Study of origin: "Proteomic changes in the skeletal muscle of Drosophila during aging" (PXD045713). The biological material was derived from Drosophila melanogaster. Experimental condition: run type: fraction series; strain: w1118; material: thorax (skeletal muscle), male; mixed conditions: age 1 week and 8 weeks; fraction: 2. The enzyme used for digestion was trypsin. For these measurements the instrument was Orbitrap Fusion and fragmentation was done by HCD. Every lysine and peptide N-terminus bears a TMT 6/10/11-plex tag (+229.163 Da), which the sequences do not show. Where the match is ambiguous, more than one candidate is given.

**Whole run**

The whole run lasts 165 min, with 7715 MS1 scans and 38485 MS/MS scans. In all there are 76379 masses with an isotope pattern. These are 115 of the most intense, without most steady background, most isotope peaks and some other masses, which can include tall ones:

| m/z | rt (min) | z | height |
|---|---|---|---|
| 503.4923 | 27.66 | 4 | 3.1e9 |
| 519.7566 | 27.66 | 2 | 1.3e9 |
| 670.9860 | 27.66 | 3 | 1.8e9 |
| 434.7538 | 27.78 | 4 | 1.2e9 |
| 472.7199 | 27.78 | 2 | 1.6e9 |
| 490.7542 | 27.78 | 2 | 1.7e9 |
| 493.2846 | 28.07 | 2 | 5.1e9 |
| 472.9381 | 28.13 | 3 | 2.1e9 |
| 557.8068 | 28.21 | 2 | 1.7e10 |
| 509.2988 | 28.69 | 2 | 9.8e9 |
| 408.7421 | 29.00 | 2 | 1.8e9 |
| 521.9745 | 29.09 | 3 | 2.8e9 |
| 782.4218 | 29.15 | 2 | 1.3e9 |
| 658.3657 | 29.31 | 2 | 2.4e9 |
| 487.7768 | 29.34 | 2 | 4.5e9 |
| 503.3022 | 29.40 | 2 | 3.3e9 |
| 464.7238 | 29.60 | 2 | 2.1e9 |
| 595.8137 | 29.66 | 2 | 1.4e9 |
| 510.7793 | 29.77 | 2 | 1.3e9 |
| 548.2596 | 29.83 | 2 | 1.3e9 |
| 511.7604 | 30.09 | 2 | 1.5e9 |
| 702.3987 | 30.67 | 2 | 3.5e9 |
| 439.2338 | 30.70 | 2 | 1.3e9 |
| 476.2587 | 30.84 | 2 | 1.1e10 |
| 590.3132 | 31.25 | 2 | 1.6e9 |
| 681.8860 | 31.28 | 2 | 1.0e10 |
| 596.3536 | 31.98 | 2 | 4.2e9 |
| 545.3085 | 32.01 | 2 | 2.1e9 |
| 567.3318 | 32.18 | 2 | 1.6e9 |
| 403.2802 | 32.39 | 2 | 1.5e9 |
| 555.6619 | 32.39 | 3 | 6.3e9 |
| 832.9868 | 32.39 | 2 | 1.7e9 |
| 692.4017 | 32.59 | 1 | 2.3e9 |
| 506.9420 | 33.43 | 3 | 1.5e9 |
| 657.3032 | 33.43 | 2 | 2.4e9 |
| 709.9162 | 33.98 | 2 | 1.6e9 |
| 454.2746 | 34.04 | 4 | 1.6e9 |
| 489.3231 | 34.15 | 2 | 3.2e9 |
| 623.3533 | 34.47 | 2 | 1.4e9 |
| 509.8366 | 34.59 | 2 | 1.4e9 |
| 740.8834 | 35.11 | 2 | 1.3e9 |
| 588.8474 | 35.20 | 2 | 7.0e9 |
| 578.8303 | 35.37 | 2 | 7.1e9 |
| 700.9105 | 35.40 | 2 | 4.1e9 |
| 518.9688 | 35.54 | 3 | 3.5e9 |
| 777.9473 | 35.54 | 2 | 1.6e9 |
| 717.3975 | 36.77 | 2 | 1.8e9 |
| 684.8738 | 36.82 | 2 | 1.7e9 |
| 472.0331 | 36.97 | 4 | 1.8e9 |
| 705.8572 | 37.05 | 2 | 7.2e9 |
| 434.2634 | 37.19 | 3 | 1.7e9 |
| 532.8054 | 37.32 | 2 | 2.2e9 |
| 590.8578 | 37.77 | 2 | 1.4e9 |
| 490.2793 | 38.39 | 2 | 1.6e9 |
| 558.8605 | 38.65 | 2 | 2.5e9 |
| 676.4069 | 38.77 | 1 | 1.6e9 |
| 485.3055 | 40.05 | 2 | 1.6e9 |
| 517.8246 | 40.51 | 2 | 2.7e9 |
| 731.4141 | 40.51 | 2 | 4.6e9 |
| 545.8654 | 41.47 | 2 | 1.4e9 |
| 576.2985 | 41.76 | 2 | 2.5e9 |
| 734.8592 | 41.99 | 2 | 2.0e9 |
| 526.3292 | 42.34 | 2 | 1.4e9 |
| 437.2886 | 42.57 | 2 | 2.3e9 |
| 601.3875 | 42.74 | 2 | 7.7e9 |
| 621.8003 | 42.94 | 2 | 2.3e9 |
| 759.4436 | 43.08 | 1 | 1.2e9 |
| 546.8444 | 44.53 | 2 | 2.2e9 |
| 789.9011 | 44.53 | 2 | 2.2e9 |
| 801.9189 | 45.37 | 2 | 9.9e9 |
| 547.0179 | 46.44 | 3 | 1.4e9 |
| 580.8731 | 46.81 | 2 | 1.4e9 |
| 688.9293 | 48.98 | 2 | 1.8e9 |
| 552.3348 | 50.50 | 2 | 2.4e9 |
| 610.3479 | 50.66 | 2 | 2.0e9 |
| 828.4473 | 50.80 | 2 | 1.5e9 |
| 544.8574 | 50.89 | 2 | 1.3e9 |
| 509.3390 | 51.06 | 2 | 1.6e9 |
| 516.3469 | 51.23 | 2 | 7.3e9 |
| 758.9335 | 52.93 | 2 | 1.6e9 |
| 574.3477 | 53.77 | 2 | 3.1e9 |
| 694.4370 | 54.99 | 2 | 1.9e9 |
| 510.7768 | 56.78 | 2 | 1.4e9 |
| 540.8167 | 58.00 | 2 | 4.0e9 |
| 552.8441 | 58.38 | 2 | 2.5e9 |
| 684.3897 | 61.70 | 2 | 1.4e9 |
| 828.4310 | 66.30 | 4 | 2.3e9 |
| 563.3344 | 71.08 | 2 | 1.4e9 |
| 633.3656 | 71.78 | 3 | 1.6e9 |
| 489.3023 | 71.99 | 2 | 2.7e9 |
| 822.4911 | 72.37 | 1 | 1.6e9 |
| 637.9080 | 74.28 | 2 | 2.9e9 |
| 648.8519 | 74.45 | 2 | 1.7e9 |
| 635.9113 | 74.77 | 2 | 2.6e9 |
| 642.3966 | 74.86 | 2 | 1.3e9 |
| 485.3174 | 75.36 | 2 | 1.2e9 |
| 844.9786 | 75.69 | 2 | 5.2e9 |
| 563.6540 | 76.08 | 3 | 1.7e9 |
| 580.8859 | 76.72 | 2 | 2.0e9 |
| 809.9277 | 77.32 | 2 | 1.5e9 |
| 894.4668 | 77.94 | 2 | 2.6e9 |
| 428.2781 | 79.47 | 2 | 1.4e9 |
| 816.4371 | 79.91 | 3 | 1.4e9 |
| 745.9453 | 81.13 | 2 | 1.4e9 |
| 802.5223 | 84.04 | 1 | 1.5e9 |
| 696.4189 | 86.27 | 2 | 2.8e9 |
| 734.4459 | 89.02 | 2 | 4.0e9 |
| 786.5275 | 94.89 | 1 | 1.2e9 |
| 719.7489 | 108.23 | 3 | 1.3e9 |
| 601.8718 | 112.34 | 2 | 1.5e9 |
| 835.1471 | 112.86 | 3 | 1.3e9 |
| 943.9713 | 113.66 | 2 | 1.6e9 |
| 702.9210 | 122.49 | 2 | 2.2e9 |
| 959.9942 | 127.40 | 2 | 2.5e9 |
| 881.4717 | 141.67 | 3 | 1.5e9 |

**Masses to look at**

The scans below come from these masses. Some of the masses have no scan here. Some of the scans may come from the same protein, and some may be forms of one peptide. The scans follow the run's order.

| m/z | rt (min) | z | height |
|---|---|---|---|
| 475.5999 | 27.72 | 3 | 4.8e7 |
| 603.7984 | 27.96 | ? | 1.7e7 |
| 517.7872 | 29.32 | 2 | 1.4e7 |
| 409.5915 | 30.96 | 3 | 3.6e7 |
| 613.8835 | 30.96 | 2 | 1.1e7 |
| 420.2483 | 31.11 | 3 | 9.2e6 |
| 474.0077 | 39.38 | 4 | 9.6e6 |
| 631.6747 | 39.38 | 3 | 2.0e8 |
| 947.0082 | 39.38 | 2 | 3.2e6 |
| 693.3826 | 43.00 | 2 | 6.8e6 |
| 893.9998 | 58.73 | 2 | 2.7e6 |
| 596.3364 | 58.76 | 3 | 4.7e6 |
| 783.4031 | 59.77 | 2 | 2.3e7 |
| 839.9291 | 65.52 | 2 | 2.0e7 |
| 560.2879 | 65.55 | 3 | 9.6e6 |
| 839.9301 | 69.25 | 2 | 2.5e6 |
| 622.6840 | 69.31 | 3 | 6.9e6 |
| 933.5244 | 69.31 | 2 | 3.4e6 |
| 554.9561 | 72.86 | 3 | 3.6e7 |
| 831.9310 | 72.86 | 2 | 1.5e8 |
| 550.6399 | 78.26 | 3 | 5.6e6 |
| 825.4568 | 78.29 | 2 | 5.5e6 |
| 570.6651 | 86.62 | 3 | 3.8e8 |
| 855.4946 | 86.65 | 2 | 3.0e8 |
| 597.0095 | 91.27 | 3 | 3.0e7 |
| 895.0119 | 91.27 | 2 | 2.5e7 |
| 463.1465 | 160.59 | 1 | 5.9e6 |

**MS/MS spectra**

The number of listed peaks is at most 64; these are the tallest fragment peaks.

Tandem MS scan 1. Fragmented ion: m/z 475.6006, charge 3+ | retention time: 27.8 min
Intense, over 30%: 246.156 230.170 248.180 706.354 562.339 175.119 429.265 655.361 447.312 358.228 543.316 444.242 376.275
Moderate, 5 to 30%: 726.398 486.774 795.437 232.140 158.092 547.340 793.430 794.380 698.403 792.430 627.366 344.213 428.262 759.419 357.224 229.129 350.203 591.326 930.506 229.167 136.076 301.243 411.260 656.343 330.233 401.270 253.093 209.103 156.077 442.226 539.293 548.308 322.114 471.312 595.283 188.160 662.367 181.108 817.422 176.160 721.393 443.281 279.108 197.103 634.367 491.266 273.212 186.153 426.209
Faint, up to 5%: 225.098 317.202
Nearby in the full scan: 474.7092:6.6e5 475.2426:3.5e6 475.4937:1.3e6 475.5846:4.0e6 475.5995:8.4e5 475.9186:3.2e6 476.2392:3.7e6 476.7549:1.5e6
Assigned peaks: {"y1 +K": 376.275, "y2 +A": 447.312, "y3 +D": 562.339, "y4++ +H": 350.203, "b1 +Q": 358.228, "b2 +A": 429.265, "b4 +PE": 655.361, "b5 +A": 726.398, "a1": 330.233, "a2": 401.270, "a4": 627.366, "a5": 698.403, "intact tag": 230.170}
Putative IDs:
1. QAPEAHDAK, very strong
Protein: GH07049p (Dmel\CG6409, Q9VTC3)

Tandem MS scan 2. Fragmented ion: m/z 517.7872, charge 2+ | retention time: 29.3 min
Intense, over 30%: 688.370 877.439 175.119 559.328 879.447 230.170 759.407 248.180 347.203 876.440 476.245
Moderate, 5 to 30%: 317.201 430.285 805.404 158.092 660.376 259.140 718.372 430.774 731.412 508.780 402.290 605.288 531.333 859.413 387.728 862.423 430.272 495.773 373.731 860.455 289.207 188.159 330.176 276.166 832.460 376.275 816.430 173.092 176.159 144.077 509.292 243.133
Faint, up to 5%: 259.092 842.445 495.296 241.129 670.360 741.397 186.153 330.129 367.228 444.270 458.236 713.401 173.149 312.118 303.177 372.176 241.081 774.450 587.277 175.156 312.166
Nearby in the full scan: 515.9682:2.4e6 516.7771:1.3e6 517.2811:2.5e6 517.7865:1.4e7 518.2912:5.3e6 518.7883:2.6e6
Assigned peaks: {"y1 +R": 175.119, "y2 +T": 276.166, "y3 +A": 347.203, "y4 +E": 476.245, "y5 +E": 605.288, "y6 +I": 718.372, "b1 +S": 317.201, "b2 +I": 430.285, "b3 +E": 559.328, "b4 +E": 688.370, "b5 +A": 759.407, "b6 +T": 860.455, "y1-NH3": 158.092, "y2-NH3": 259.140, "y3-NH3": 330.176, "y4-H2O": 458.236, "y5-H2O": 587.277, "b4-H2O": 670.360, "b5-H2O": 741.397, "b6-H2O": 842.445, "a1": 289.207, "a2": 402.290, "a3": 531.333, "a4": 660.376, "a5": 731.412, "a6": 832.460, "prec-H2O++": 508.780, "internal-AT": 173.092, "internal-EE-H2O": 241.081, "internal-IE": 243.133, "internal-EE": 259.092, "internal-EEA-H2O": 312.118, "internal-EEA": 330.129, "internal-IEE": 372.176, "intact tag": 230.170}
Putative IDs:
1. SIEEATR, very strong
Protein: Nedd8-activating enzyme E1 catalytic subunit (Uba3, Q9V6U8) (or a close relative)

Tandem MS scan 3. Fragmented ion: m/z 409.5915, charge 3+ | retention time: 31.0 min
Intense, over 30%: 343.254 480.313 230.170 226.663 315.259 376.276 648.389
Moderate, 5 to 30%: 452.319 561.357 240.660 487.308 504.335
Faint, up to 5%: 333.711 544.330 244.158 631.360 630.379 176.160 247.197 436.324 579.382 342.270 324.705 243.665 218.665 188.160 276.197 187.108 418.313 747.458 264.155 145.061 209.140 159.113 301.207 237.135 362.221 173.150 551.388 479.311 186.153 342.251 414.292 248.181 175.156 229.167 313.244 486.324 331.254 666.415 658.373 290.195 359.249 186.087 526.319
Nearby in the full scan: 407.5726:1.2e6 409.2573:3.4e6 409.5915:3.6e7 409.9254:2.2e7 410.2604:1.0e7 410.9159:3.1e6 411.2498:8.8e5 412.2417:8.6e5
Assigned peaks: {"y1 +K": 376.276, "y2 +Q": 504.335, "y3 +G": 561.357, "y4 +S": 648.389, "y5 +V": 747.458, "b1 +I": 343.254, "b2 +H": 480.313, "b2++": 240.660, "b3 +V": 579.382, "b3++": 290.195, "b4 +S": 666.415, "b4++": 333.711, "b5++ +G": 362.221, "y1-NH3": 359.249, "y2-H2O": 486.324, "y2-NH3": 487.308, "y2-NH3++": 244.158, "y3-NH3": 544.330, "y4-H2O": 630.379, "y4-NH3": 631.360, "b4-H2O++": 324.705, "a1": 315.259, "a2": 452.319, "a3": 551.388, "internal-SG": 145.061, "internal-VS-CO": 159.113, "internal-GQ": 186.087, "internal-VS": 187.108, "internal-HV-CO": 209.140, "internal-HV": 237.135, "intact tag": 230.170}
Putative IDs:
1. IHVSGQK, very strong
Protein: Inositol-1-monophosphatase (Dmel\CG9391, Q7KTW5)

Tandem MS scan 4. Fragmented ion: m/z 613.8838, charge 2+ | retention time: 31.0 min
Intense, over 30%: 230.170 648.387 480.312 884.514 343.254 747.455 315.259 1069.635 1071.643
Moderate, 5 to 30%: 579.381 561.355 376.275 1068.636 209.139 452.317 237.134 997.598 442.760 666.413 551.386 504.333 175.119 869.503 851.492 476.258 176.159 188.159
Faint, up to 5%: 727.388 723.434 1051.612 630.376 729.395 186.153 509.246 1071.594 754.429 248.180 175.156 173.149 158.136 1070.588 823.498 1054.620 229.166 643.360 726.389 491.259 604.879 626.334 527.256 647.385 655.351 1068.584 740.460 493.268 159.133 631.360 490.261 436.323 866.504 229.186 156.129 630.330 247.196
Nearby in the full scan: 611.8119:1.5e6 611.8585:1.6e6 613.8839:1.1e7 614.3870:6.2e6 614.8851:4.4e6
Same neutral mass as scan 3, in a different charge state and at about the same time. Recurring here: scan 3's b2, b3, b4, y1, y2, y3, y4 and y5.
Assigned peaks: {"y1 +K": 376.275, "y2 +Q": 504.333, "y3 +G": 561.355, "y4 +S": 648.387, "y5 +V": 747.455, "y6 +H": 884.514, "y6++": 442.760, "b1 +I": 343.254, "b2 +H": 480.312, "b3 +V": 579.381, "b4 +S": 666.413, "b5 +G": 723.434, "b6 +Q": 851.492, "y4-H2O": 630.376, "y4-NH3": 631.360, "y6-H2O": 866.504, "a1": 315.259, "a2": 452.317, "a3": 551.386, "a6": 823.498, "prec-H2O++": 604.879, "internal-HV-CO": 209.139, "internal-HV": 237.134, "intact tag": 230.170}
Putative IDs:
1. IHVSGQK, very strong
Protein: Inositol-1-monophosphatase (Dmel\CG9391, Q7KTW5)

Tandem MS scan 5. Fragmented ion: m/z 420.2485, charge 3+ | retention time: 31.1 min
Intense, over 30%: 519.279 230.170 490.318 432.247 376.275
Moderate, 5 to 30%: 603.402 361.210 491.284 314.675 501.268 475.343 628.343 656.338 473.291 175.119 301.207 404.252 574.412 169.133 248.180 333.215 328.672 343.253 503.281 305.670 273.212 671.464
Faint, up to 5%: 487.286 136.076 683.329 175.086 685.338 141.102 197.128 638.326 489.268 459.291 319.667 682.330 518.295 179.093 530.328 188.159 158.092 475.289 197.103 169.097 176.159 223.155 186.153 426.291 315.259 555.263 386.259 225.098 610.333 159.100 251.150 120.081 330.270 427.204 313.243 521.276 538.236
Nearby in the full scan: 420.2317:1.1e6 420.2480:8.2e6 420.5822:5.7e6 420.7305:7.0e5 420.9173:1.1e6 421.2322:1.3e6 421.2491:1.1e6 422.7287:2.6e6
Assigned peaks: {"y1 +K": 376.275, "y2 +N": 490.318, "y3 +L": 603.402, "b1 +M": 361.210, "b2 +A": 432.247, "b3 +S": 519.279, "b4 +H": 656.338, "b4++": 328.672, "y2-NH3": 473.291, "b3-H2O": 501.268, "b4-H2O": 638.326, "b4-H2O++": 319.667, "a1": 333.215, "a2": 404.252, "a3": 491.284, "a4": 628.343, "internal-SH-CO": 197.103, "internal-HL-CO": 223.155, "internal-SH": 225.098, "internal-HL": 251.150, "intact tag": 230.170}
Putative IDs:
1. MASHLNK, strong
Protein: protein-serine/threonine phosphatase (Cg17746, Q9VZS1)

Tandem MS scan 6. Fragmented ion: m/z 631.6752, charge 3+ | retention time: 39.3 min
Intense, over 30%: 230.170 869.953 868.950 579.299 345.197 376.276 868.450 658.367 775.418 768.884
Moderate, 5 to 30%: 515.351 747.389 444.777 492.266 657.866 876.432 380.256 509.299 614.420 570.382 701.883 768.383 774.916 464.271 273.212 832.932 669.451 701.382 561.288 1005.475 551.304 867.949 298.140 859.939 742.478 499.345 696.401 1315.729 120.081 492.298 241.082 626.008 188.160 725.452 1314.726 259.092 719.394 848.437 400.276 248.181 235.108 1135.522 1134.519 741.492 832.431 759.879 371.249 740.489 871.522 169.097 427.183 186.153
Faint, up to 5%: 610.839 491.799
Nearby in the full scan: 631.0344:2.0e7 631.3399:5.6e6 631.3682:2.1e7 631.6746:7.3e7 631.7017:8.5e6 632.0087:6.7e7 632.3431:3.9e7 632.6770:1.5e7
Assigned peaks: {"y1 +K": 376.276, "y4++ +QVR": 380.256, "y5++ +E": 444.777, "y6++ +E": 509.299, "y9 +PAE": 1314.726, "y9++": 657.866, "y10++ +S": 701.382, "y11++ +F": 774.916, "b1 +D": 345.197, "b2 +F": 492.266, "b3 +S": 579.299, "b5 +PA": 747.389, "b6 +E": 876.432, "b7 +E": 1005.475, "b8 +E": 1134.519, "y2-NH3": 515.351, "y3-NH3": 614.420, "y4-H2O": 741.492, "y4-NH3": 742.478, "y5-NH3": 871.522, "b3-H2O": 561.288, "a2": 464.271, "a3": 551.304, "a5": 719.394, "a6": 848.437, "prec-NH3+++": 626.008, "internal-PA": 169.097, "internal-FS": 235.108, "internal-EE-H2O": 241.082, "internal-EE": 259.092, "internal-PAE": 298.140, "internal-PAEE": 427.183, "imm. F": 120.081, "intact tag": 230.170, "y9++ M+1": 658.367, "y10++ M+1": 701.883, "b8 M+1": 1135.522, "y9 M+1": 1315.729}
Putative IDs:
1. DFSPAEEEQVRK, very strong
Protein: GEO01111p1 (SkpA, O77430)

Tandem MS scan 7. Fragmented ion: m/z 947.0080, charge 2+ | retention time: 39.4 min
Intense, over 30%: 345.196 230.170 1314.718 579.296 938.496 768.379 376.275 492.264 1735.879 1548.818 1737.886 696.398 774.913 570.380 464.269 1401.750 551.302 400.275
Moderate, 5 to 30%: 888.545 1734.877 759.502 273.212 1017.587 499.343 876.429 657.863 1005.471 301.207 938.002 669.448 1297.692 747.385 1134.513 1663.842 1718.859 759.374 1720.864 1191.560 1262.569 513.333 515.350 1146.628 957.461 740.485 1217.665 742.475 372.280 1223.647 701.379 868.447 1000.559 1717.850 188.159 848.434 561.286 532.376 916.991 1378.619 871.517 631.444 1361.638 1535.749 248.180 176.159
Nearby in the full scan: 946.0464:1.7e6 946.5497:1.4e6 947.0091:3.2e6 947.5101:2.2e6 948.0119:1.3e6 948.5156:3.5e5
Same neutral mass as scan 6, in a different charge state and at about the same time. Recurring here: that scan's b6, b7, b8, y1, y9, y9++, y10++ and y11++.
Assigned peaks: {"y1 +K": 376.275, "y2 +R": 532.376, "y3 +V": 631.444, "y4 +Q": 759.502, "y5 +E": 888.545, "y6 +E": 1017.587, "y7 +E": 1146.628, "y8 +A": 1217.665, "y9 +P": 1314.718, "y9++": 657.863, "y10 +S": 1401.750, "y10++": 701.379, "y11 +F": 1548.818, "y11++": 774.913, "b1 +D": 345.196, "b2 +F": 492.264, "b3 +S": 579.296, "b5 +PA": 747.385, "b6 +E": 876.429, "b7 +E": 1005.471, "b8 +E": 1134.513, "b9 +Q": 1262.569, "b10 +V": 1361.638, "b11++ +R": 759.374, "y2-NH3": 515.350, "y4-NH3": 742.475, "y5-NH3": 871.517, "y6-NH3": 1000.559, "y9-NH3": 1297.692, "b3-H2O": 561.286, "a2": 464.269, "a3": 551.302, "a6": 848.434, "prec-H2O++": 938.002, "prec-NH3++": 938.496, "intact tag": 230.170}
Putative IDs:
1. DFSPAEEEQVRK, very strong
Protein: GEO01111p1 (SkpA, O77430)

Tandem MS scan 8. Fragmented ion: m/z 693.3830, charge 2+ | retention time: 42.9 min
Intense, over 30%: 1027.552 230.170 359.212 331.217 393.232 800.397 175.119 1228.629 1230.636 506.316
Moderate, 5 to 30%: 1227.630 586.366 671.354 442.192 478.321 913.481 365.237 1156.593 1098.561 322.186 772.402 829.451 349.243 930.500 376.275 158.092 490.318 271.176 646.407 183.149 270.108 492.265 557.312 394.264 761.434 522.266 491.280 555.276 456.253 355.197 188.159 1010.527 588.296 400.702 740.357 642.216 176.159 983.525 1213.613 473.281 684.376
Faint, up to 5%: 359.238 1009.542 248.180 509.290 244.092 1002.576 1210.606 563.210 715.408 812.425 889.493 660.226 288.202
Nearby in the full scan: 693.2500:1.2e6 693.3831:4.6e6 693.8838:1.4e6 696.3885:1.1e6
Assigned peaks: {"y1 +R": 175.119, "y2 +L": 288.202, "y3 +A": 359.238, "y4 +N": 473.281, "y5 +I": 586.366, "y6 +E": 715.408, "y7 +N": 829.451, "y8 +T": 930.500, "y9 +P": 1027.552, "b1 +E": 359.212, "b3 +PT": 557.312, "b4 +N": 671.354, "b5 +E": 800.397, "b6 +I": 913.481, "b8 +NA": 1098.561, "y1-NH3": 158.092, "y2-NH3": 271.176, "y4-NH3": 456.253, "y7-NH3": 812.425, "y9-H2O": 1009.542, "y9-NH3": 1010.527, "a1": 331.217, "a5": 772.402, "prec-H2O++": 684.376, "internal-NE": 244.092, "internal-PTNE": 442.192, "internal-PTNEI": 555.276, "intact tag": 230.170}
Putative IDs:
1. EPTNEINALR, very strong
Protein: Cytochrome c oxidase subunit 4 (COX4, Q9VIQ8)

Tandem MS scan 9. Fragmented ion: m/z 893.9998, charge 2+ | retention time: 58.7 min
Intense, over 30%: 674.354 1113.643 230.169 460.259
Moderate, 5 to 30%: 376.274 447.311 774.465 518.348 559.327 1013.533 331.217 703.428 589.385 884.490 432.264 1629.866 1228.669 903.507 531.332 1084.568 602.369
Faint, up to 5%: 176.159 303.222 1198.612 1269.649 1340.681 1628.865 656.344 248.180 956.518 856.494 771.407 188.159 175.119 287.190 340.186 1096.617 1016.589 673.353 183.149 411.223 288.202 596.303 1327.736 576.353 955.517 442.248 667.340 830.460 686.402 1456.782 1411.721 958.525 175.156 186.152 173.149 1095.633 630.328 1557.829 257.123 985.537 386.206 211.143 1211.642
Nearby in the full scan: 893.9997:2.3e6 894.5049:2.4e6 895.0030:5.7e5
Assigned peaks: {"y1 +K": 376.274, "y2 +A": 447.311, "y3 +A": 518.348, "y4 +A": 589.385, "y5 +N": 703.428, "y6 +A": 774.465, "y7 +E": 903.507, "y8 +L": 1016.589, "y9 +P": 1113.643, "y10 +D": 1228.669, "y11 +V": 1327.736, "y12 +E": 1456.782, "b1 +T": 331.217, "b2 +E": 460.259, "b3 +V": 559.327, "b4 +D": 674.354, "b5 +P": 771.407, "b6 +L": 884.490, "b7 +E": 1013.533, "b8 +A": 1084.568, "b9 +N": 1198.612, "b10 +A": 1269.649, "b11 +A": 1340.681, "b12 +A": 1411.721, "y5-NH3": 686.402, "y9-H2O": 1095.633, "y9-NH3": 1096.617, "y10-NH3": 1211.642, "b2-H2O": 442.248, "b4-H2O": 656.344, "a1": 303.222, "a2": 432.264, "a3": 531.332, "a6": 856.494, "a7": 985.537, "internal-PL-CO": 183.149, "internal-PL": 211.143, "internal-ANA": 257.123, "internal-PLE": 340.186, "internal-PLEA": 411.223, "internal-PLEANA": 596.303, "intact tag": 230.169}
Putative IDs:
1. TEVDPLEANAAAK, very strong
Protein: Mediator of RNA polymerase II transcription subunit 7 (MED7, Q9GYV9)

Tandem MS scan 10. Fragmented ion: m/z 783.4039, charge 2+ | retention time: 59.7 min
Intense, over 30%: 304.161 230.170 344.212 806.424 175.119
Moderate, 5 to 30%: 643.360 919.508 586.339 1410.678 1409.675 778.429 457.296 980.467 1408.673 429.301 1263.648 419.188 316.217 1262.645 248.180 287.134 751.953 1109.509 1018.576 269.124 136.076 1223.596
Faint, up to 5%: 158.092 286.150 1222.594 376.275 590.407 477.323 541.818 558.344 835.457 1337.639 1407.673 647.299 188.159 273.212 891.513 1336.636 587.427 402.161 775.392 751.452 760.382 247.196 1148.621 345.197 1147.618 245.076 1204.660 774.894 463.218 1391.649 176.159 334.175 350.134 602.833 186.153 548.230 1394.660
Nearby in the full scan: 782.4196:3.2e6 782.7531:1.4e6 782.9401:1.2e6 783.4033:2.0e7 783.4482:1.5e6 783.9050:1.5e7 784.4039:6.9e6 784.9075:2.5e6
Assigned peaks: {"y1 +R": 175.119, "y2 +E": 304.161, "y3 +D": 419.188, "y4 +E": 548.230, "y5 +V": 647.299, "y6 +I": 760.382, "y8 +GY": 980.467, "y9 +E": 1109.509, "y10 +I": 1222.594, "b1 +N": 344.212, "b2 +I": 457.296, "b3 +E": 586.339, "b4 +G": 643.360, "b5 +Y": 806.424, "b6 +I": 919.508, "b7 +V": 1018.576, "b8 +E": 1147.618, "b9 +D": 1262.645, "y1-NH3": 158.092, "y2-H2O": 286.150, "y2-NH3": 287.134, "y3-NH3": 402.161, "a1": 316.217, "a2": 429.301, "a3": 558.344, "a5": 778.429, "a6": 891.513, "prec-NH3++": 774.894, "internal-ED": 245.076, "internal-GYI": 334.175, "internal-EGY": 350.134, "internal-IEGY": 463.218, "imm. Y": 136.076, "intact tag": 230.170, "prec-NH3++ M+1": 775.392, "b8 M+1": 1148.621, "y10 M+1": 1223.596, "b9 M+1": 1263.648}
Putative IDs:
1. NIEGYIVEDER, very strong
Protein: MIP21737p (CG5707-RA, D5SHT7)

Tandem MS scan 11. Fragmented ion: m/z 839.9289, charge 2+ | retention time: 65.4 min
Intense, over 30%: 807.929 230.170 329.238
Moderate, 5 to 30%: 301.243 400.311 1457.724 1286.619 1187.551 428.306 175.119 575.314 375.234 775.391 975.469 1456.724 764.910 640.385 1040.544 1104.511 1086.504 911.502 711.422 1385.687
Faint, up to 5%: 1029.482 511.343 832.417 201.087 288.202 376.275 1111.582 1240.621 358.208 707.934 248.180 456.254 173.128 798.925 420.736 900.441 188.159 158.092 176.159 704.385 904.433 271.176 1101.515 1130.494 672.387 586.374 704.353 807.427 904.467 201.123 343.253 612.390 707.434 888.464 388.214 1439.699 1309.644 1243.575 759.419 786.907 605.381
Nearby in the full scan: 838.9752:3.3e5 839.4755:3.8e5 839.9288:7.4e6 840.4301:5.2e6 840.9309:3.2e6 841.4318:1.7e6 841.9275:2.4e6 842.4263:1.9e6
Assigned peaks: {"y1 +R": 175.119, "y2 +I": 288.202, "y3 +S": 375.234, "y5 +AE": 575.314, "y6 +E": 704.353, "y7 +A": 775.391, "y8 +E": 904.433, "y9 +A": 975.469, "y10 +E": 1104.511, "b1 +V": 329.238, "b2 +V": 428.306, "b4 +M[Oxidation]E": 704.385, "b6 +AE": 904.467, "y1-NH3": 158.092, "y2-NH3": 271.176, "y3-NH3": 358.208, "y10-H2O": 1086.504, "y11-CH4SO": 1187.551, "b3-CH4SO": 511.343, "b4-CH4SO": 640.385, "b5-CH4SO": 711.422, "b7-CH4SO": 911.502, "b8-CH4SO": 1040.544, "b9-CH4SO": 1111.582, "b10-CH4SO": 1240.621, "b10-H2O": 1286.619, "a1": 301.243, "a2": 400.311, "prec-CH4SO++": 807.929, "internal-SI-CO": 173.128, "internal-EA": 201.087, "internal-SI": 201.123, "intact tag": 230.170}
Putative IDs:
1. VVM[Oxidation]EAEAEAESIR, very strong
Protein: Flotillin-1 (Flo1, O61491)

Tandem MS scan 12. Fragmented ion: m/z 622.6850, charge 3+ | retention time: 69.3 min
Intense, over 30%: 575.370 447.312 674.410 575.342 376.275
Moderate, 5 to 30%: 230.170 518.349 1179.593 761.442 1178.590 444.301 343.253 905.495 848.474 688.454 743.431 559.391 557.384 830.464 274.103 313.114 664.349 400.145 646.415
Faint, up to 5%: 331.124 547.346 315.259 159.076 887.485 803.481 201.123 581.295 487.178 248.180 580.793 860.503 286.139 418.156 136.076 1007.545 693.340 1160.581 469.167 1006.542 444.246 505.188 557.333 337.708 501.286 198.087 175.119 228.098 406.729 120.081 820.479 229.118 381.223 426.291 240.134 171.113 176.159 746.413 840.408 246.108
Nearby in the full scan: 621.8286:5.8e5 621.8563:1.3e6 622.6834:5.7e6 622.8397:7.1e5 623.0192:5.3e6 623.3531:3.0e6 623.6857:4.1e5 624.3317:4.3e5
Assigned peaks: {"y1 +K": 376.275, "y2 +A": 447.312, "y3 +A": 518.349, "y4 +G": 575.370, "y5 +I": 688.454, "y6 +D": 803.481, "y7 +G": 860.503, "b1 +I": 343.253, "b2 +T": 444.301, "b3 +M": 575.342, "b4 +V": 674.410, "b5 +S": 761.442, "b6 +S": 848.474, "b7 +G": 905.495, "b8 +T": 1006.542, "b10 +GD": 1178.590, "b2-H2O": 426.291, "b3-H2O": 557.333, "b5-H2O": 743.431, "b6-H2O": 830.464, "b7-H2O": 887.485, "b10-H2O": 1160.581, "a1": 315.259, "a3": 547.346, "a4": 646.415, "a6": 820.479, "internal-GT": 159.076, "internal-IG": 171.113, "internal-DI-CO": 201.123, "internal-SGT-H2O": 228.098, "internal-DI": 229.118, "internal-SGT": 246.108, "internal-TGD": 274.103, "internal-GDI": 286.139, "internal-GTGD": 331.124, "intact tag": 230.170, "b8 M+1": 1007.545, "b10 M+1": 1179.593}
Putative IDs:
1. ITMVSSGTGDIGAAK, very strong
Protein: Flotillin-1 (Flo1, O61491)

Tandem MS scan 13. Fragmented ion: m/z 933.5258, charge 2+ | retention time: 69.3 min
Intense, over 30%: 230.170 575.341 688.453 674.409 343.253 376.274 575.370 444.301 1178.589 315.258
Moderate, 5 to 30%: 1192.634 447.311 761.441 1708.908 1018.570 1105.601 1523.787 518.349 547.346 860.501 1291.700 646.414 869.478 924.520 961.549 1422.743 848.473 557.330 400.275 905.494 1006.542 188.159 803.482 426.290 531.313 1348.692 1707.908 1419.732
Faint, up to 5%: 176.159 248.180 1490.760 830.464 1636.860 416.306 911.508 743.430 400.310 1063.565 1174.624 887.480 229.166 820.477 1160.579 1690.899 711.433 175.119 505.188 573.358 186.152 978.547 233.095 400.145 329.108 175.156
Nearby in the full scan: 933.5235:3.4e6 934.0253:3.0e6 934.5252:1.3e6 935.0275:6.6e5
Same neutral mass as scan 12, in a different charge state and at about the same time. The peaks in common include scan 12's b10, y1, y2, y3, y4, y5, y6 and y7.
Assigned peaks: {"y1 +K": 376.274, "y2 +A": 447.311, "y3 +A": 518.349, "y4 +G": 575.370, "y5 +I": 688.453, "y6 +D": 803.482, "y7 +G": 860.501, "y8 +T": 961.549, "y9 +G": 1018.570, "y10 +S": 1105.601, "y11 +S": 1192.634, "y13 +MV": 1422.743, "y14 +T": 1523.787, "b1 +I": 343.253, "b2 +T": 444.301, "b3 +M": 575.341, "b4 +V": 674.409, "b5 +S": 761.441, "b6 +S": 848.473, "b7 +G": 905.494, "b8 +T": 1006.542, "b9 +G": 1063.565, "b10 +D": 1178.589, "b12 +IG": 1348.692, "b13 +A": 1419.732, "b14 +A": 1490.760, "y11-H2O": 1174.624, "b2-H2O": 426.290, "b3-H2O": 557.330, "b5-H2O": 743.430, "b6-H2O": 830.464, "b7-H2O": 887.480, "b10-H2O": 1160.579, "a1": 315.258, "a2": 416.306, "a3": 547.346, "a4": 646.414, "a6": 820.477, "a8": 978.547, "prec-H2O++": 924.520, "internal-TM": 233.095, "intact tag": 230.170}
Putative IDs:
1. ITMVSSGTGDIGAAK, very strong
Protein: Flotillin-1 (Flo1, O61491)

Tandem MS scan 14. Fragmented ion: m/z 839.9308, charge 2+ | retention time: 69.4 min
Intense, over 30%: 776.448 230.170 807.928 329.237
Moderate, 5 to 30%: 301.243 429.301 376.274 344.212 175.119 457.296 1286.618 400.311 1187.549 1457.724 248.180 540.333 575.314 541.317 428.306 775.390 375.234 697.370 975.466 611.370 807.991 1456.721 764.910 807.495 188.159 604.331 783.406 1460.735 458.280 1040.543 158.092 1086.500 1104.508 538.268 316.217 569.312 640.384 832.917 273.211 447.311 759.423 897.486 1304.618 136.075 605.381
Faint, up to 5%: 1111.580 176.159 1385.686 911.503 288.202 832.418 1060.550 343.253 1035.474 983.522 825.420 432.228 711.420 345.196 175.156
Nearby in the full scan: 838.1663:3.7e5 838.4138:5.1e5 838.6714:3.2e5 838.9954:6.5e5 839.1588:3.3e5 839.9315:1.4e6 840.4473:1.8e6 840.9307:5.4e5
The same precursor as scan 11, but 4 min later. The peaks in common include scan 11's b2, y1, y2, y3, y5, y7, y9 and y10.
Assigned peaks: {"y1 +R": 175.119, "y2 +I": 288.202, "y3 +S": 375.234, "y5 +AE": 575.314, "y7 +AE": 775.390, "y9 +AE": 975.466, "y10 +E": 1104.508, "b1 +V": 329.237, "b2 +V": 428.306, "b10": 1304.618, "y1-NH3": 158.092, "y10-H2O": 1086.500, "y11-CH4SO": 1187.549, "b4-CH4SO": 640.384, "b5-CH4SO": 711.420, "b7-CH4SO": 911.503, "b8-CH4SO": 1040.543, "b9-CH4SO": 1111.580, "b10-H2O": 1286.618, "a1": 301.243, "a2": 400.311, "prec-CH4SO++": 807.928, "intact tag": 230.170}
Putative IDs:
1. VVM[Oxidation]EAEAEAESIR, very strong
Protein: Flotillin-1 (Flo1, O61491)

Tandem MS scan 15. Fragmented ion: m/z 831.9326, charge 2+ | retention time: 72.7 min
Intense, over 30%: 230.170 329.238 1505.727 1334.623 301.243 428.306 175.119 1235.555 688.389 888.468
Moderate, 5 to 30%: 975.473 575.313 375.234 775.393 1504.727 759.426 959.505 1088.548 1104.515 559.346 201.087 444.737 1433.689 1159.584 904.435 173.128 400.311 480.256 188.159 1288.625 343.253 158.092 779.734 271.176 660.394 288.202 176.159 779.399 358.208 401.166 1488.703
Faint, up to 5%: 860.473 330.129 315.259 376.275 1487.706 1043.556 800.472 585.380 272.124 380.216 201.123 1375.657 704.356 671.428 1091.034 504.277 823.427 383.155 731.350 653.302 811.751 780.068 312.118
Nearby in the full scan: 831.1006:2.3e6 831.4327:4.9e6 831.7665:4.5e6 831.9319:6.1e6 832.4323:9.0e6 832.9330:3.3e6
Relative to scan 11, this peptide measures about 15.99 Da lighter. Recurring here: that scan's y2, y3, y5, y6, y7, y8, y9 and y10. Moved by the same mass: scan 11's b4 to 688.389, b6 to 888.468.
Assigned peaks: {"y1 +R": 175.119, "y2 +I": 288.202, "y3 +S": 375.234, "y4 +E": 504.277, "y5 +A": 575.313, "y6 +E": 704.356, "y7 +A": 775.393, "y8 +E": 904.435, "y9 +A": 975.473, "y10 +E": 1104.515, "y11 +M": 1235.555, "y12 +V": 1334.623, "b1 +V": 329.238, "b2 +V": 428.306, "b3 +M": 559.346, "b4 +E": 688.389, "b5 +A": 759.426, "b6 +E": 888.468, "b7 +A": 959.505, "b8 +E": 1088.548, "b9 +A": 1159.584, "b10 +E": 1288.625, "b11 +S": 1375.657, "y1-NH3": 158.092, "y2-NH3": 271.176, "y3-NH3": 358.208, "a1": 301.243, "a2": 400.311, "a4": 660.394, "a6": 860.473, "internal-SI-CO": 173.128, "internal-EA": 201.087, "internal-SI": 201.123, "internal-AEA": 272.124, "internal-EAE-H2O": 312.118, "internal-EAE": 330.129, "internal-EAEA": 401.166, "intact tag": 230.170}
Putative IDs:
1. VVMEAEAEAESIR, very strong
Protein: Flotillin-1 (Flo1, O61491)

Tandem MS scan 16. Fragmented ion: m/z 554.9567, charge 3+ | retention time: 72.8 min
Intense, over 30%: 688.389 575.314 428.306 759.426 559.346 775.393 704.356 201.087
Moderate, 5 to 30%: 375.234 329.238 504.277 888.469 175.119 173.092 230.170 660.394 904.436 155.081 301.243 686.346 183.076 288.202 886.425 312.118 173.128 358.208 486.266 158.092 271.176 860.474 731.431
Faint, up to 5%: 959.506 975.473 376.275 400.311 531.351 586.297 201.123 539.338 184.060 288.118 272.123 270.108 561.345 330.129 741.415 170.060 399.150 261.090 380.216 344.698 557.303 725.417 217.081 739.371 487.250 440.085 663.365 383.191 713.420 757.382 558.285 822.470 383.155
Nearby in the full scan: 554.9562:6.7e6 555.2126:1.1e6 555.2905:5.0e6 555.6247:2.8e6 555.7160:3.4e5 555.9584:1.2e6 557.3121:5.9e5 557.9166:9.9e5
Same neutral mass as scan 15, at another charge and at about the same time. Recurring here: scan 15's y2, y3, y4, y5, y6, y7, y8 and y9.
Assigned peaks: {"y1 +R": 175.119, "y2 +I": 288.202, "y3 +S": 375.234, "y4 +E": 504.277, "y5 +A": 575.314, "y6 +E": 704.356, "y7 +A": 775.393, "y8 +E": 904.436, "y9 +A": 975.473, "b1 +V": 329.238, "b2 +V": 428.306, "b3 +M": 559.346, "b4 +E": 688.389, "b5 +A": 759.426, "b6 +E": 888.469, "b7 +A": 959.506, "y1-NH3": 158.092, "y2-NH3": 271.176, "y3-NH3": 358.208, "y4-H2O": 486.266, "y4-NH3": 487.250, "y5-H2O": 557.303, "y5-NH3": 558.285, "y6-H2O": 686.346, "y7-H2O": 757.382, "y8-H2O": 886.425, "b5-H2O": 741.415, "a1": 301.243, "a2": 400.311, "a3": 531.351, "a4": 660.394, "a5": 731.431, "a6": 860.474, "internal-EA-CO": 173.092, "internal-SI-CO": 173.128, "internal-EA-H2O": 183.076, "internal-EA": 201.087, "internal-SI": 201.123, "internal-ES": 217.081, "internal-ME": 261.090, "internal-AES-H2O": 270.108, "internal-AEA": 272.123, "internal-AES": 288.118, "internal-EAE-H2O": 312.118, "internal-EAE": 330.129, "intact tag": 230.170}
Putative IDs:
1. VVMEAEAEAESIR, very strong
Protein: Flotillin-1 (Flo1, O61491)

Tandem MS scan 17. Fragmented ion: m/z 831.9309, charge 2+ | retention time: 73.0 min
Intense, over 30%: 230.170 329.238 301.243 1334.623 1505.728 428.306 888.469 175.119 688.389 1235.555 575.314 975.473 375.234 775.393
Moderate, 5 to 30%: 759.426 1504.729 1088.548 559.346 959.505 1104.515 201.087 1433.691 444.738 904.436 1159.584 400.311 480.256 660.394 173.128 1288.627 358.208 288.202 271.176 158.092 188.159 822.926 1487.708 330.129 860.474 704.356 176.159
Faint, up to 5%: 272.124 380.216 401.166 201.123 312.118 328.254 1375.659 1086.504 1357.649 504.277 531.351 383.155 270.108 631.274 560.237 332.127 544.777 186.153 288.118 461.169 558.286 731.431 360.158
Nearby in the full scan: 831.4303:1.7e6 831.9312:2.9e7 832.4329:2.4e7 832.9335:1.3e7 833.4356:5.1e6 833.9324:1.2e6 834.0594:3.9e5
The same neutral mass as scan 16, at another charge and at about the same time. Recurring here: that scan's y2, y3, y4, y5, y6, y7, y8 and y9.
Assigned peaks: {"y1 +R": 175.119, "y2 +I": 288.202, "y3 +S": 375.234, "y4 +E": 504.277, "y5 +A": 575.314, "y6 +E": 704.356, "y7 +A": 775.393, "y8 +E": 904.436, "y9 +A": 975.473, "y10 +E": 1104.515, "y11 +M": 1235.555, "y12 +V": 1334.623, "b1 +V": 329.238, "b2 +V": 428.306, "b3 +M": 559.346, "b4 +E": 688.389, "b5 +A": 759.426, "b6 +E": 888.469, "b7 +A": 959.505, "b8 +E": 1088.548, "b9 +A": 1159.584, "b10 +E": 1288.627, "b11 +S": 1375.659, "y1-NH3": 158.092, "y2-NH3": 271.176, "y3-NH3": 358.208, "y5-NH3": 558.286, "y10-H2O": 1086.504, "b11-H2O": 1357.649, "a1": 301.243, "a2": 400.311, "a3": 531.351, "a4": 660.394, "a5": 731.431, "a6": 860.474, "prec-H2O++": 822.926, "internal-SI-CO": 173.128, "internal-EA": 201.087, "internal-SI": 201.123, "internal-AES-H2O": 270.108, "internal-AEA": 272.124, "internal-AES": 288.118, "internal-EAE-H2O": 312.118, "internal-EAE": 330.129, "internal-MEA": 332.127, "internal-VME": 360.158, "internal-EAEA": 401.166, "internal-MEAE": 461.169, "intact tag": 230.170}
Putative IDs:
1. VVMEAEAEAESIR, very strong
Protein: Flotillin-1 (Flo1, O61491)

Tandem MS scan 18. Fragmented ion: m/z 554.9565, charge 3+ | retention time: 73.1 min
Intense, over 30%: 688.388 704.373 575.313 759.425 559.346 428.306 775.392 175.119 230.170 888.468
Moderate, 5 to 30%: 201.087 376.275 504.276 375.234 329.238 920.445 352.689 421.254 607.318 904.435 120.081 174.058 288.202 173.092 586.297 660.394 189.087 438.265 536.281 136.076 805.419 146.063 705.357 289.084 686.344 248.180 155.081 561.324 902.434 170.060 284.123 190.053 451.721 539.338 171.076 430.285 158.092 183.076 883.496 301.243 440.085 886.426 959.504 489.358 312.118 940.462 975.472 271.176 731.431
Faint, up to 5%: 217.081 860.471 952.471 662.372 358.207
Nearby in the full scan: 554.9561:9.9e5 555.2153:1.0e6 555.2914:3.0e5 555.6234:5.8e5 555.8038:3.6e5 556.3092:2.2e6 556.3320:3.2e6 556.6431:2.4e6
Same neutral mass as scan 17, at another charge and at about the same time. Recurring here: scan 17's y1, y2, y3, y4, y5, y7, y8 and y9.
Assigned peaks: {"y1 +R": 175.119, "y2 +I": 288.202, "y3 +S": 375.234, "y4 +E": 504.276, "y5 +A": 575.313, "y7 +AE": 775.392, "y8 +E": 904.435, "y9 +A": 975.472, "b1 +V": 329.238, "b2 +V": 428.306, "b3 +M": 559.346, "b4 +E": 688.388, "b5 +A": 759.425, "b6 +E": 888.468, "b7 +A": 959.504, "y1-NH3": 158.092, "y2-NH3": 271.176, "y3-NH3": 358.207, "y6-H2O": 686.344, "y8-H2O": 886.426, "a1": 301.243, "a4": 660.394, "a5": 731.431, "a6": 860.471, "internal-EA-CO": 173.092, "internal-EA-H2O": 183.076, "internal-ES-CO": 189.087, "internal-EA": 201.087, "internal-ES": 217.081, "intact tag": 230.170}
Putative IDs:
1. VVMEAEAEAESIR, very strong
Protein: Flotillin-1 (Flo1, O61491)

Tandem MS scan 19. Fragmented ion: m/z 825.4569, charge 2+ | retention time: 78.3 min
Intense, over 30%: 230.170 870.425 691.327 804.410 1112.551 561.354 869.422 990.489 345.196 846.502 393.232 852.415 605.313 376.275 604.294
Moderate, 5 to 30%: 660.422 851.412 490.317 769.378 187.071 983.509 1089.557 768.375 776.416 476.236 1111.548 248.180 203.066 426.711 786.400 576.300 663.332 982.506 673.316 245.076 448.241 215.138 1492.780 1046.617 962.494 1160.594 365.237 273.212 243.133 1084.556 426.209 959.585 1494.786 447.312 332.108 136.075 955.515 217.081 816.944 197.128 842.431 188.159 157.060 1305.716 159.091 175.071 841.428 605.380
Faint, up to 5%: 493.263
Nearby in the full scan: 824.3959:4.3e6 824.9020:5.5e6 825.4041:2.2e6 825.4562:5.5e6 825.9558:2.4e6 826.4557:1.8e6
Assigned peaks: {"y1 +K": 376.275, "y2 +N": 490.317, "y3 +A": 561.354, "y4 +V": 660.422, "y5 +W": 846.502, "y6 +I": 959.585, "y7 +S": 1046.617, "y9 +MQ": 1305.716, "b1 +D": 345.196, "b2 +M": 476.236, "b3 +Q": 604.294, "b4 +S": 691.327, "b5 +I": 804.410, "b6 +W": 990.489, "b7 +V": 1089.557, "b8 +A": 1160.594, "b4-H2O": 673.316, "b5-H2O": 786.400, "a2": 448.241, "a3": 576.300, "a4": 663.332, "a5": 776.416, "a6": 962.494, "prec-NH3++": 816.944, "imm. W": 159.091, "intact tag": 230.170}
Putative IDs:
1. DMQSIWVANK, very strong
Protein: ATP-binding cassette sub-family F member 3 (Dmel\CG9330, Q9VW13)

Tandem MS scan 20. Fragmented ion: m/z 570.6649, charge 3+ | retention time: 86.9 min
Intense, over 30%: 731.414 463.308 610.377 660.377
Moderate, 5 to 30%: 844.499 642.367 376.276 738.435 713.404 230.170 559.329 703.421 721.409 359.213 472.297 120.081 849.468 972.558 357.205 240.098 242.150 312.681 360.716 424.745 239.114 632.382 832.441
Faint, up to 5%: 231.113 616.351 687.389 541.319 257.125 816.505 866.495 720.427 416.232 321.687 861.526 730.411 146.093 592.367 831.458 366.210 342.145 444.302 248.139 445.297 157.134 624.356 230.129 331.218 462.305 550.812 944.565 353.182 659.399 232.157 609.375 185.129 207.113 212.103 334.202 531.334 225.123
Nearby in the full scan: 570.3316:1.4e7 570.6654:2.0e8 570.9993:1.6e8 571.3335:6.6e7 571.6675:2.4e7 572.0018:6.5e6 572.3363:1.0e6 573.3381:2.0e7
Assigned peaks: {"y1 +K": 376.276, "y2 +S": 463.308, "y2++": 232.157, "y3 +F": 610.377, "y4 +Q": 738.435, "y5 +Q": 866.495, "b1 +E": 359.213, "b2 +L": 472.297, "b3 +S": 559.329, "b4 +T": 660.377, "b5 +A": 731.414, "b6 +L": 844.499, "b7 +Q": 972.558, "y2-H2O": 445.297, "y3-H2O": 592.367, "y4-H2O": 720.427, "y4-NH3": 721.409, "y4-H2O++": 360.716, "y5-NH3": 849.468, "y5-H2O++": 424.745, "b3-H2O": 541.319, "b4-H2O": 642.367, "b5-H2O": 713.404, "a1": 331.218, "a2": 444.302, "a3": 531.334, "a4": 632.382, "a5": 703.421, "a6": 816.505, "a7": 944.565, "internal-AL-CO": 157.134, "internal-AL": 185.129, "internal-LQ": 242.150, "internal-QQ": 257.125, "imm. F": 120.081, "intact tag": 230.170}
Putative IDs:
1. ELSTALQQFSK, very strong
Protein: Probable enoyl-CoA hydratase, mitochondrial (Echs1, Q7JR58)

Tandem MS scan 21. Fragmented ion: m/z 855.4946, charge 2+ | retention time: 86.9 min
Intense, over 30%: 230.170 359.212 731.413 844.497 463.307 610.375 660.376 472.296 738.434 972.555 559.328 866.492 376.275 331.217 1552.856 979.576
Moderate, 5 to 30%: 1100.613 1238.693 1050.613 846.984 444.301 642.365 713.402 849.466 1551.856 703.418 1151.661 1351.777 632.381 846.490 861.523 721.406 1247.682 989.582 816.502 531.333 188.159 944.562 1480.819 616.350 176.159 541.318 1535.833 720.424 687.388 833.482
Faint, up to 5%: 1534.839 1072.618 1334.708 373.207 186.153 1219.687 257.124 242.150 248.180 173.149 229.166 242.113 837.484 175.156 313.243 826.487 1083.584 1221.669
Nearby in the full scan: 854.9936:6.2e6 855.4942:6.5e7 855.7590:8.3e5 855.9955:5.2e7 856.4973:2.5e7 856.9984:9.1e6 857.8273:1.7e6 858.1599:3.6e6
The same neutral mass as scan 20, in a different charge state and at about the same time. Recurring here: scan 20's b5, b6, b7, y1, y2, y3, y4 and y5.
Assigned peaks: {"y1 +K": 376.275, "y2 +S": 463.307, "y3 +F": 610.375, "y4 +Q": 738.434, "y5 +Q": 866.492, "y6 +L": 979.576, "y7 +A": 1050.613, "y8 +T": 1151.661, "y9 +S": 1238.693, "y10 +L": 1351.777, "b1 +E": 359.212, "b2 +L": 472.296, "b3 +S": 559.328, "b4 +T": 660.376, "b5 +A": 731.413, "b6 +L": 844.497, "b7 +Q": 972.555, "b8 +Q": 1100.613, "b9 +F": 1247.682, "b10 +S": 1334.708, "y4-H2O": 720.424, "y4-NH3": 721.406, "y5-NH3": 849.466, "y9-NH3": 1221.669, "b3-H2O": 541.318, "b4-H2O": 642.365, "b5-H2O": 713.402, "b6-H2O": 826.487, "b8-NH3": 1083.584, "a1": 331.217, "a2": 444.301, "a3": 531.333, "a4": 632.381, "a5": 703.418, "a6": 816.502, "a7": 944.562, "a8": 1072.618, "a9": 1219.687, "prec-H2O++": 846.490, "prec-NH3++": 846.984, "internal-LQ": 242.150, "internal-QQ": 257.124, "internal-LSTA": 373.207, "intact tag": 230.170}
Putative IDs:
1. ELSTALQQFSK, very strong
Protein: Probable enoyl-CoA hydratase, mitochondrial (Echs1, Q7JR58)

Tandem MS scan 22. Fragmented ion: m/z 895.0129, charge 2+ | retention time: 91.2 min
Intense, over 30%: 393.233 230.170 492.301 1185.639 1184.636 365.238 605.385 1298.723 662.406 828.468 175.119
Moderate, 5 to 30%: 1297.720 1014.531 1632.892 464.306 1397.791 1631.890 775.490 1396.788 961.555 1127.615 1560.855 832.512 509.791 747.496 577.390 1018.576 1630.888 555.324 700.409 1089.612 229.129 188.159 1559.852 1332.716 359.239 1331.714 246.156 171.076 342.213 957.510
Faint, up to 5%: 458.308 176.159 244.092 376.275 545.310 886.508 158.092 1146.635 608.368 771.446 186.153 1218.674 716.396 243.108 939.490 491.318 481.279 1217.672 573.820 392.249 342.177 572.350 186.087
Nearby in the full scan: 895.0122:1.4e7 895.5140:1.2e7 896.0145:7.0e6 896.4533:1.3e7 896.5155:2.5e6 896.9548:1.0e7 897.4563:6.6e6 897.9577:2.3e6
Assigned peaks: {"y1 +R": 175.119, "y2 +A": 246.156, "y3 +L": 359.239, "y4 +V": 458.308, "y5 +N": 572.350, "y7 +GA": 700.409, "y8 +A": 771.446, "y9 +G": 828.468, "y10 +E": 957.510, "y11 +G": 1014.531, "y12 +L": 1127.615, "y13 +G": 1184.636, "y14 +I": 1297.720, "y15 +V": 1396.788, "b1 +Y": 393.233, "b2 +V": 492.301, "b3 +I": 605.385, "b4 +G": 662.406, "b5 +L": 775.490, "b6 +G": 832.512, "b7 +E": 961.555, "b8 +G": 1018.576, "b9 +A": 1089.612, "b10 +G": 1146.635, "b11 +A": 1217.672, "b12 +N": 1331.714, "y1-NH3": 158.092, "y2-NH3": 229.129, "y3-NH3": 342.213, "y5-NH3": 555.324, "y10-H2O": 939.490, "a1": 365.238, "a2": 464.306, "a3": 577.390, "a5": 747.496, "internal-AN": 186.087, "internal-GAN": 243.108, "internal-GEG": 244.092, "internal-GANV": 342.177, "intact tag": 230.170, "y13 M+1": 1185.639, "b11 M+1": 1218.674, "y14 M+1": 1298.723, "b12 M+1": 1332.716, "y15 M+1": 1397.791}
Putative IDs:
1. YVIGLGEGAGANVLAR, very strong
Protein: RH63159p (CG2082-RB, F2FBA4)

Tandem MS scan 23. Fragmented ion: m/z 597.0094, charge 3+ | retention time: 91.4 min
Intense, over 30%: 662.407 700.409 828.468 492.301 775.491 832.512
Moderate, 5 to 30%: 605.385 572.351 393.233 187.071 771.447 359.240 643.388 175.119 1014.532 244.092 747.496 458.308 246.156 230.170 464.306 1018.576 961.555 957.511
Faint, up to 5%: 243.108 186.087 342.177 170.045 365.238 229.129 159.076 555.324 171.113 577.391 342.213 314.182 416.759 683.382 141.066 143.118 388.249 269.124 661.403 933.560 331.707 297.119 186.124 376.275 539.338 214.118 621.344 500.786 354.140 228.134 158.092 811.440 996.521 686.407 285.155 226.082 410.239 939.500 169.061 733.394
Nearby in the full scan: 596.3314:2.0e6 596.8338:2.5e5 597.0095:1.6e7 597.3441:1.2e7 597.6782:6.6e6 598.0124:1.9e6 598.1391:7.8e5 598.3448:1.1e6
The same neutral mass as scan 22, in a different charge state and at about the same time. Recurring here: that scan's y3, y4, y5, y7, y8, y9, y10 and y11.
Assigned peaks: {"y1 +R": 175.119, "y2 +A": 246.156, "y3 +L": 359.240, "y4 +V": 458.308, "y5 +N": 572.351, "y6 +A": 643.388, "y7 +G": 700.409, "y8 +A": 771.447, "y9 +G": 828.468, "y10 +E": 957.511, "y11 +G": 1014.532, "b1 +Y": 393.233, "b2 +V": 492.301, "b3 +I": 605.385, "b4 +G": 662.407, "b5 +L": 775.491, "b6 +G": 832.512, "b7 +E": 961.555, "b8 +G": 1018.576, "y1-NH3": 158.092, "y2-NH3": 229.129, "y3-NH3": 342.213, "y5-NH3": 555.324, "y7-NH3": 683.382, "y9-NH3": 811.440, "y10-H2O": 939.500, "y11-H2O": 996.521, "a1": 365.238, "a2": 464.306, "a3": 577.391, "a5": 747.496, "a7": 933.560, "internal-IG-CO": 143.118, "internal-GE-CO": 159.076, "internal-GE-H2O": 169.061, "internal-IG": 171.113, "internal-AN": 186.087, "internal-NV-CO": 186.124, "internal-GE": 187.071, "internal-NV": 214.118, "internal-GEG-H2O": 226.082, "internal-GLG": 228.134, "internal-GAN": 243.108, "internal-GEG": 244.092, "internal-ANV": 285.155, "internal-GANV": 342.177, "intact tag": 230.170}
Putative IDs:
1. YVIGLGEGAGANVLAR, very strong
Protein: RH63159p (CG2082-RB, F2FBA4)

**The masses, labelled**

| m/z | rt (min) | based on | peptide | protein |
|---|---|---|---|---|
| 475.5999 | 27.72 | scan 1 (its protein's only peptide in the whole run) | QAPEAHDAK | GH07049p (Q9VTC3) (rests on one peptide) |
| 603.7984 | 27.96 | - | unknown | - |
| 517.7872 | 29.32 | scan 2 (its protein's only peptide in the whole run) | SIEEATR | Uba3 (or a close relative) (rests on one peptide) |
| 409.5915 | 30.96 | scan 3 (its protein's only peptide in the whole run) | IHVSGQK | Inositol-1-monophosphatase (Q7KTW5) (rests on one peptide) |
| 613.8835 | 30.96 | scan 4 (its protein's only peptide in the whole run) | IHVSGQK | Inositol-1-monophosphatase (Q7KTW5) (rests on one peptide) |
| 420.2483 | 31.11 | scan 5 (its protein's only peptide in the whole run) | MASHLNK | protein-serine/threonine phosphatase (Q9VZS1) (rests on one peptide) |
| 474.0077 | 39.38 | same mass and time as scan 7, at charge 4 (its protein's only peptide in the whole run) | DFSPAEEEQVRK | SkpA (rests on one peptide) |
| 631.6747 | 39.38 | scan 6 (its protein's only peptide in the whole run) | DFSPAEEEQVRK | SkpA (rests on one peptide) |
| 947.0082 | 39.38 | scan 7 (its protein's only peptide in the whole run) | DFSPAEEEQVRK | SkpA (rests on one peptide) |
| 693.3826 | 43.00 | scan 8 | EPTNEINALR | COX4 |
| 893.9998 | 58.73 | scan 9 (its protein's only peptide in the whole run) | TEVDPLEANAAAK | MED7 (rests on one peptide) |
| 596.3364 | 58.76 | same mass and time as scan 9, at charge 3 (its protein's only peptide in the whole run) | TEVDPLEANAAAK | MED7 (rests on one peptide) |
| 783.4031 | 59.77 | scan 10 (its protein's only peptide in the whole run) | NIEGYIVEDER | MIP21737p (D5SHT7) (rests on one peptide) |
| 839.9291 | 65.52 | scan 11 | VVM[Oxidation]EAEAEAESIR | Flo1 |
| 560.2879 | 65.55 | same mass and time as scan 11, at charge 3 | VVM[Oxidation]EAEAEAESIR | Flo1 |
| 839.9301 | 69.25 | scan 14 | VVM[Oxidation]EAEAEAESIR | Flo1 |
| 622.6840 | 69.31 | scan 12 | ITMVSSGTGDIGAAK | Flo1 |
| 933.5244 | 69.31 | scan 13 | ITMVSSGTGDIGAAK | Flo1 |
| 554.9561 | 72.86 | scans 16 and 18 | VVMEAEAEAESIR | Flo1 |
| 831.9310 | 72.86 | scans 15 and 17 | VVMEAEAEAESIR | Flo1 |
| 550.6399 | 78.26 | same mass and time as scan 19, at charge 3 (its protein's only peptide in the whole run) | DMQSIWVANK | ATP-binding cassette sub-family F member 3 (Q9VW13) (rests on one peptide) |
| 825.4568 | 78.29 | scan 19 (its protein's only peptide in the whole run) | DMQSIWVANK | ATP-binding cassette sub-family F member 3 (Q9VW13) (rests on one peptide) |
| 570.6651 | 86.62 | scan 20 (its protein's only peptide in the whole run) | ELSTALQQFSK | Echs1 (rests on one peptide) |
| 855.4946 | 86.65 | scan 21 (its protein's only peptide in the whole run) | ELSTALQQFSK | Echs1 (rests on one peptide) |
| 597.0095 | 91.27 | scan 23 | YVIGLGEGAGANVLAR | RH63159p (F2FBA4) |
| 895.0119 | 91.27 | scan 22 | YVIGLGEGAGANVLAR | RH63159p (F2FBA4) |
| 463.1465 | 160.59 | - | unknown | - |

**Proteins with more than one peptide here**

- Scans 11, 12, 13, 14, 15, 16, 17 and 18: 2 peptides of Flotillin-1 (Flo1, O61491). These scans cover residues 308-320 and 381-395 of its 426 residues.